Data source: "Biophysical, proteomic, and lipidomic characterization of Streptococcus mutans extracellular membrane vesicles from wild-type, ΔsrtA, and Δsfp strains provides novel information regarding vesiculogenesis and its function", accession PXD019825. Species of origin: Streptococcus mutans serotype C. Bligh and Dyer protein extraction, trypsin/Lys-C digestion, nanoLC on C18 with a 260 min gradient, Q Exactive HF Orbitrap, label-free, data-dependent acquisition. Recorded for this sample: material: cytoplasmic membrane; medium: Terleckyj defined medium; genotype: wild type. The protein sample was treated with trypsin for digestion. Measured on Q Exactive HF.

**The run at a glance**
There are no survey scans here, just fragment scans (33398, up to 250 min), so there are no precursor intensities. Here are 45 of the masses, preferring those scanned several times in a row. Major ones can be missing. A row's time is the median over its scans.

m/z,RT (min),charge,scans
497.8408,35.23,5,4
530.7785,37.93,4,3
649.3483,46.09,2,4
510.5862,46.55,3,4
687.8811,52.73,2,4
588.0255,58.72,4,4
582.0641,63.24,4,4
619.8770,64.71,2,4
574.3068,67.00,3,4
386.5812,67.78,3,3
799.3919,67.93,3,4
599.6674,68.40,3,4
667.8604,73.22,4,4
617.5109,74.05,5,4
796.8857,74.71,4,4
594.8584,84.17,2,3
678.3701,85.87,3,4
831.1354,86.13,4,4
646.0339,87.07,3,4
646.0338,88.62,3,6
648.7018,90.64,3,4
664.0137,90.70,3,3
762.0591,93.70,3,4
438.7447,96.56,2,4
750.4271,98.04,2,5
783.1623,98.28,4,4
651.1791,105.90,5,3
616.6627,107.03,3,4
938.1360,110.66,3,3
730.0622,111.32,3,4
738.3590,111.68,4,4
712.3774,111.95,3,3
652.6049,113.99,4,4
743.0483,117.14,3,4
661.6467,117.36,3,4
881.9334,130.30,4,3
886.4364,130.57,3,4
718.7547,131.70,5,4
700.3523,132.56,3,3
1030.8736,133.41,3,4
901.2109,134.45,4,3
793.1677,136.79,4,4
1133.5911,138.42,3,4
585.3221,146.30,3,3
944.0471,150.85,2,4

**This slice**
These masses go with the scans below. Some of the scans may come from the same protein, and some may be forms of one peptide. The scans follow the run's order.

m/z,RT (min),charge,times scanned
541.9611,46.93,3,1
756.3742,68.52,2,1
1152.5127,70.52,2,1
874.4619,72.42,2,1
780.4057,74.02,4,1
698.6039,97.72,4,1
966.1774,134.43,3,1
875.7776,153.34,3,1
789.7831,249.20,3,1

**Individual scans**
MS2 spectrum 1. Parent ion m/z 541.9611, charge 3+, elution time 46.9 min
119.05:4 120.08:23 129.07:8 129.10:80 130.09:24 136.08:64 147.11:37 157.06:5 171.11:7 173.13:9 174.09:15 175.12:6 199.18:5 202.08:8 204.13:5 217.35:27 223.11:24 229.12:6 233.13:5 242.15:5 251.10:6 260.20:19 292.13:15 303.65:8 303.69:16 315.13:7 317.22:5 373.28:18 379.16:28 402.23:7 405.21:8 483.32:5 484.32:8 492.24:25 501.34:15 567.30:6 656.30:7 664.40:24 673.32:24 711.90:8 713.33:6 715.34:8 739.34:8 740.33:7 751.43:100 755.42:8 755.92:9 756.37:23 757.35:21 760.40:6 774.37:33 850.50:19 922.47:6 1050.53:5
Best hit: NSSRVETVSYQLLK
Confidence in the match: almost certain
Source protein: YehR family protein (IGS65_001450, A0AAX1K351)
Assignments:
y1-H2O	129.10
y1-NH3	130.09
Y immonium	136.08
y1	147.11
a2	174.09
b2	202.08
b4(2+)	223.11
internal VE	229.12
internal QL	242.15
internal SY	251.10
y2	260.20
internal YQ	292.13
y3	373.28
internal SYQ	379.16
internal YQL	405.21
y4-NH3	484.32
internal SYQL	492.24
y4	501.34
b6-NH3	656.30
y5	664.40
b6	673.32
y12(2+)	711.90
y6	751.43
y13(2+)	755.42
y13(2+) isotope	755.92
b7-H2O	756.37
b7-NH3	757.35
b7	774.37
y7	850.50

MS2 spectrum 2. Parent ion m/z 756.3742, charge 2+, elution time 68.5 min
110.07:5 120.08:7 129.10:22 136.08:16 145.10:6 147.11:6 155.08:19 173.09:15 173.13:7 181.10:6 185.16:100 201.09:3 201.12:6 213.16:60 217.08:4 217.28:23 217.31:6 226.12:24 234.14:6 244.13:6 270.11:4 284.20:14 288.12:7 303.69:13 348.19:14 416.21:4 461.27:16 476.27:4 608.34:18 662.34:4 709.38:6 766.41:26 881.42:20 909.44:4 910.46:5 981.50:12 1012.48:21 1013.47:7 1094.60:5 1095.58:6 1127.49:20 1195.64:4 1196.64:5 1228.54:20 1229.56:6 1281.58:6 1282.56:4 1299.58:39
Best hit: VIATDMDGTFLNSK
Confidence in the match: almost certain
Source protein: HAD family hydrolase (IGS65_002725, A0AAX1K3V9)
Assignments:
F immonium	120.08
y1-H2O	129.10
internal AT-CO	145.10
y1	147.11
internal AT-H2O	155.08
internal AT	173.09
a2	185.16
b2	213.16
internal TD	217.08
y2	234.14
internal ATD-H2O	270.11
b3	284.20
internal ATD	288.12
y3	348.19
y4	461.27
y5	608.34
y6	709.38
y7	766.41
y8	881.42
y9	1012.48
y10	1127.49
y11	1228.54
y12-H2O	1281.58
y12-NH3	1282.56
y12	1299.58

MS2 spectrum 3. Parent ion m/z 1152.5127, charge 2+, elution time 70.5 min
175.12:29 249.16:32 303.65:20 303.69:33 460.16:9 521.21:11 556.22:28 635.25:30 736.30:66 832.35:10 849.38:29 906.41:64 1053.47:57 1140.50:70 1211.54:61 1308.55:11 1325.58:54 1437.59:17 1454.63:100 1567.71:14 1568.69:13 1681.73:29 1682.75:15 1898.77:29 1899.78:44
Best hit: IYQGC(cam)NIENASFGLTNC(cam)GER via the M+1 peak
Confidence in the match: highly likely
Other candidates: IYQGC(cam)N(deam)IENASFGLTNC(cam)GER (less likely)
Either deamidation, or the instrument picked a heavier isotope.
Source protein: Cytidine deaminase (IGS65_002660, A0AAX1K3L4)
Assignments (top candidate):
y1	175.12
a2	249.16
y4	521.21
y5	635.25
b6	736.30
b7-NH3	832.35
b7	849.38
y8	906.41
y9	1053.47
y10	1140.50
y11	1211.54
y12-NH3	1308.55
y12	1325.58
b13-NH3	1437.59
b13	1454.63
b14	1567.71
y15	1681.73

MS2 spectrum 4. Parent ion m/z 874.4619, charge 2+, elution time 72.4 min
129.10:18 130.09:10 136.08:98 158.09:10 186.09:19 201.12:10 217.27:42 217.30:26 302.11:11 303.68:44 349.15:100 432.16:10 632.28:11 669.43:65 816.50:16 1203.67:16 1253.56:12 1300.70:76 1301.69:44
Best hit: NAYVPYSHFPIGAALK
Confidence in the match: highly likely
Source protein: Cytidine deaminase (IGS65_002660, A0AAX1K3L4)
Assignments:
y1-H2O	129.10
y1-NH3	130.09
Y immonium	136.08
a2	158.09
b2	186.09
b3	349.15
internal PYSHF	632.28
y7	669.43
y8	816.50
y11	1203.67
y12	1300.70

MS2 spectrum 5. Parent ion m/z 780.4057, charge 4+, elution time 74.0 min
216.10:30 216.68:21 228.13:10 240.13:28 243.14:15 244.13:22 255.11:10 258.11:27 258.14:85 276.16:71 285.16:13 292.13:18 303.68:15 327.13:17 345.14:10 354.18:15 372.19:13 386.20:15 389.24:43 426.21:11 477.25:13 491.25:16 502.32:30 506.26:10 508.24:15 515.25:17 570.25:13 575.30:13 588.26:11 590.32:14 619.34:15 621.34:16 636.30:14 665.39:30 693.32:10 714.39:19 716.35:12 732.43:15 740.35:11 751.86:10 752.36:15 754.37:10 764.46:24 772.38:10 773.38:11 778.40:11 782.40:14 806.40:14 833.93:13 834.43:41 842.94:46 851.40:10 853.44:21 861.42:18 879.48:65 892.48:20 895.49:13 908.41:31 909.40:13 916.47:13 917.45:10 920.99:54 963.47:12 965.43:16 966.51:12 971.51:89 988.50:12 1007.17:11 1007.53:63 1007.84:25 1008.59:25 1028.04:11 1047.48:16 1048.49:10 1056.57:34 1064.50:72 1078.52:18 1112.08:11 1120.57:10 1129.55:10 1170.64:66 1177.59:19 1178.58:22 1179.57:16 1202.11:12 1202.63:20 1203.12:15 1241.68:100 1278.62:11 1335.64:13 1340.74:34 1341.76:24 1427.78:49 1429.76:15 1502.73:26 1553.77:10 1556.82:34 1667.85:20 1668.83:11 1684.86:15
Best hit: VGSQSEKYQGITGVQESVAYKDVYLIEK
Confidence in the match: almost certain
Source protein: YehR family protein (IGS65_001450, A0AAX1K351)
Assignments:
internal SQ	216.10
internal VQ	228.13
b3	244.13
internal QE	258.11
y2-H2O	258.14
y2	276.16
internal GVQ	285.16
internal YQ	292.13
internal QSE-H2O	327.13
internal QSE	345.14
b4-H2O	354.18
b4	372.19
internal TGVQ	386.20
y3	389.24
internal KYQG	477.25
internal DVYL	491.25
y4	502.32
internal YKDV	506.26
internal SEKY	508.24
b6-H2O	570.25
b6	588.26
y10(2+)	621.34
y5	665.39
y12(2+)	714.39
b7	716.35
y6	764.46
b15-NH3(2+)	773.38
y14-H2O(2+)	833.93
y14-NH3(2+)	834.43
y14(2+)	842.94
b8-H2O	861.42
y7	879.48
y15(2+)	892.48
y24(3+)	916.47
y16(2+)	920.99
y17(2+)	971.51
y27(3+)	1007.17
y18(2+)	1028.04
b10-NH3	1047.48
y19(2+)	1056.57
b10	1064.50
y20-NH3(2+)	1112.08
b21(2+)	1120.57
y9	1170.64
b11	1177.59
y21(2+)	1202.11
y10	1241.68
b12	1278.62
b13	1335.64
y11	1340.74
y12	1427.78
y13	1556.82
y14-NH3	1667.85
y14	1684.86

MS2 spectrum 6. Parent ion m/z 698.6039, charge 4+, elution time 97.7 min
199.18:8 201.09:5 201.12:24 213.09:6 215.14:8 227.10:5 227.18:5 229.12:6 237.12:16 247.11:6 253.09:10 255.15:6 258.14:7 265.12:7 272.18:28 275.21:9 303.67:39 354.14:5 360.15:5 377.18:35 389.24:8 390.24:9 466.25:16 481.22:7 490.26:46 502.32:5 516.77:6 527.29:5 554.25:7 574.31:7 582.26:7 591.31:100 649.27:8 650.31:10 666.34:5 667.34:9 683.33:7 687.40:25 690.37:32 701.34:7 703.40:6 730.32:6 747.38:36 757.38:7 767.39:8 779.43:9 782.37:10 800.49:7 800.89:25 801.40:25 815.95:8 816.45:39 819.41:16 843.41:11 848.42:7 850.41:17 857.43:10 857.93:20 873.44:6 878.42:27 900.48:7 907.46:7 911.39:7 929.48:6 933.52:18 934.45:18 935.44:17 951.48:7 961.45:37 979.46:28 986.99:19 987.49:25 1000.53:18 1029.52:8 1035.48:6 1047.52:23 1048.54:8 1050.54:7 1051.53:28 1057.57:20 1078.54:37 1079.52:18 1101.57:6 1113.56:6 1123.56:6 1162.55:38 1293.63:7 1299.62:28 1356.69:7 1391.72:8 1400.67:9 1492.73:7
Best hit: IREQYGMTVISITHDLDEVTLSDR
Confidence in the match: almost certain
Source protein: Energy-coupling factor transporter ATP-binding protein EcfA1 (ecfA1, Q8DRR9)
Assignments:
internal TV	201.12
internal IT	215.14
internal DL	229.12
y4-NH3(2+)	237.12
internal HD	253.09
internal THD	354.14
y3-NH3	360.15
y3	377.18
y4	490.26
b4	527.29
y5	591.31
y11(2+)	650.31
b5	690.37
b18(3+)	701.34
b6	747.38
y13(2+)	757.38
y14(2+)	800.89
y7-H2O	801.40
y7	819.41
y15-H2O(2+)	848.42
y15(2+)	857.43
y15(2+) isotope	857.93
b7	878.42
b16(2+)	929.48
y8	934.45
b8-H2O	961.45
b8	979.46
b17(2+)	986.99
b17(2+) isotope	987.49
y9-H2O	1029.52
y9	1047.52
a9	1050.54
b18(2+)	1051.53
b9	1078.54
y10	1162.55
y11	1299.62
b12	1391.72
y12	1400.67

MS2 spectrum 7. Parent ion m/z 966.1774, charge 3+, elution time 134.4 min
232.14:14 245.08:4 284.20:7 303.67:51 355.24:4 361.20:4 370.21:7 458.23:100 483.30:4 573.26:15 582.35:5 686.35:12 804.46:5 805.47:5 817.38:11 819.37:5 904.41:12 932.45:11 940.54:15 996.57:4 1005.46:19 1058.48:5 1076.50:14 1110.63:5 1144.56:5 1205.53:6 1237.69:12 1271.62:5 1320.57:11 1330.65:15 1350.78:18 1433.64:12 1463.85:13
Best hit: VAIAGAVAMRPSIIILDEATSMLDPEGR
Confidence in the match: almost certain
Source protein: Energy-coupling factor transporter ATP-binding protein EcfA1 (ecfA1, Q8DRR9)
Assignments:
y2	232.14
internal DE	245.08
b3	284.20
b4	355.24
y4	458.23
b6	483.30
y5	573.26
b7	582.35
y6	686.35
y7	817.38
y8	904.41
b10	940.54
y9	1005.46
y10-H2O	1058.48
y10	1076.50
y11	1205.53
b13	1237.69
y12	1320.57
b14	1350.78
y13	1433.64
b15	1463.85

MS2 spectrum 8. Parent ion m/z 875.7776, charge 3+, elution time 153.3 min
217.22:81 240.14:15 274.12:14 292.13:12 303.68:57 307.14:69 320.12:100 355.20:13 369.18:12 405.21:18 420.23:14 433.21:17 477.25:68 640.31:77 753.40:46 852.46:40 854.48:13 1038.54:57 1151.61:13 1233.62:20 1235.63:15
Best hit: GDFIQPSVAALNC(cam)TLWVIYGLC(cam)K
Confidence in the match: highly likely
Source protein: Integral membrane protein (IGS65_001165, A0AAX1K4X4)
Assignments:
internal LC(cam)	274.12
a3	292.13
y2	307.14
b3	320.12
internal PSVA	355.20
a4	405.21
y3	420.23
b4	433.21
y4	477.25
y5	640.31
y6	753.40
y7	852.46
y8	1038.54

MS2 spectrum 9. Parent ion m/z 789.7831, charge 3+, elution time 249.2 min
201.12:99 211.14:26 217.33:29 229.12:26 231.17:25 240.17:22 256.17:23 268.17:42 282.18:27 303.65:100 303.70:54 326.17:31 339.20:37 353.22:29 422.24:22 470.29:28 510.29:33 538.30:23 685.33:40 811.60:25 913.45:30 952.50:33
Best hit: DLPLAAANM(ox)PGIVFGLIAAITALV
Confidence in the match: about even
Source protein: Integral membrane protein (IGS65_001165, A0AAX1K4X4), if the peptide is right
Assignments:
a2	201.12
b2	229.12
y2	231.17
internal LAA	256.17
internal PGI	268.17
internal PLA	282.18
b3	326.17
internal PLAA	353.22
b5	510.29
internal PLAAAN	538.30
b9	913.45

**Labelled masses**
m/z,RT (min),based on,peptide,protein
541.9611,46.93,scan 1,NSSRVETVSYQLLK,YehR family protein (A0AAX1K351)
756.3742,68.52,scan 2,VIATDMDGTFLNSK,HAD family hydrolase (A0AAX1K3V9)
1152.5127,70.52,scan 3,IYQGC(cam)NIENASFGLTNC(cam)GER via the M+1 peak,Cytidine deaminase (A0AAX1K3L4)
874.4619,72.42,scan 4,NAYVPYSHFPIGAALK,Cytidine deaminase (A0AAX1K3L4)
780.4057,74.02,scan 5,VGSQSEKYQGITGVQESVAYKDVYLIEK,YehR family protein (A0AAX1K351)
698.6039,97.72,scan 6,IREQYGMTVISITHDLDEVTLSDR,ecfA1
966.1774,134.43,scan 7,VAIAGAVAMRPSIIILDEATSMLDPEGR,ecfA1
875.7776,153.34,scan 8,GDFIQPSVAALNC(cam)TLWVIYGLC(cam)K,Integral membrane protein (A0AAX1K4X4)
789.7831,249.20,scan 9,DLPLAAANM(ox)PGIVFGLIAAITALV (uncertain),"Integral membrane protein (A0AAX1K4X4), if the peptide is right"

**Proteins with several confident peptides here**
- Scans 1 and 5: 2 peptides of YehR family protein (IGS65_001450, A0AAX1K351). These scans cover residues 30-43 and 88-115 of its 176 residues.
- Scans 3 and 4: 2 peptides of Cytidine deaminase (IGS65_002660, A0AAX1K3L4). These scans cover residues 15-30 and 36-55 of its 128 residues.
- Scans 6 and 7: 2 peptides of Energy-coupling factor transporter ATP-binding protein EcfA1 (ecfA1, Q8DRR9). These scans cover residues 150-177 and 187-210 of its 280 residues.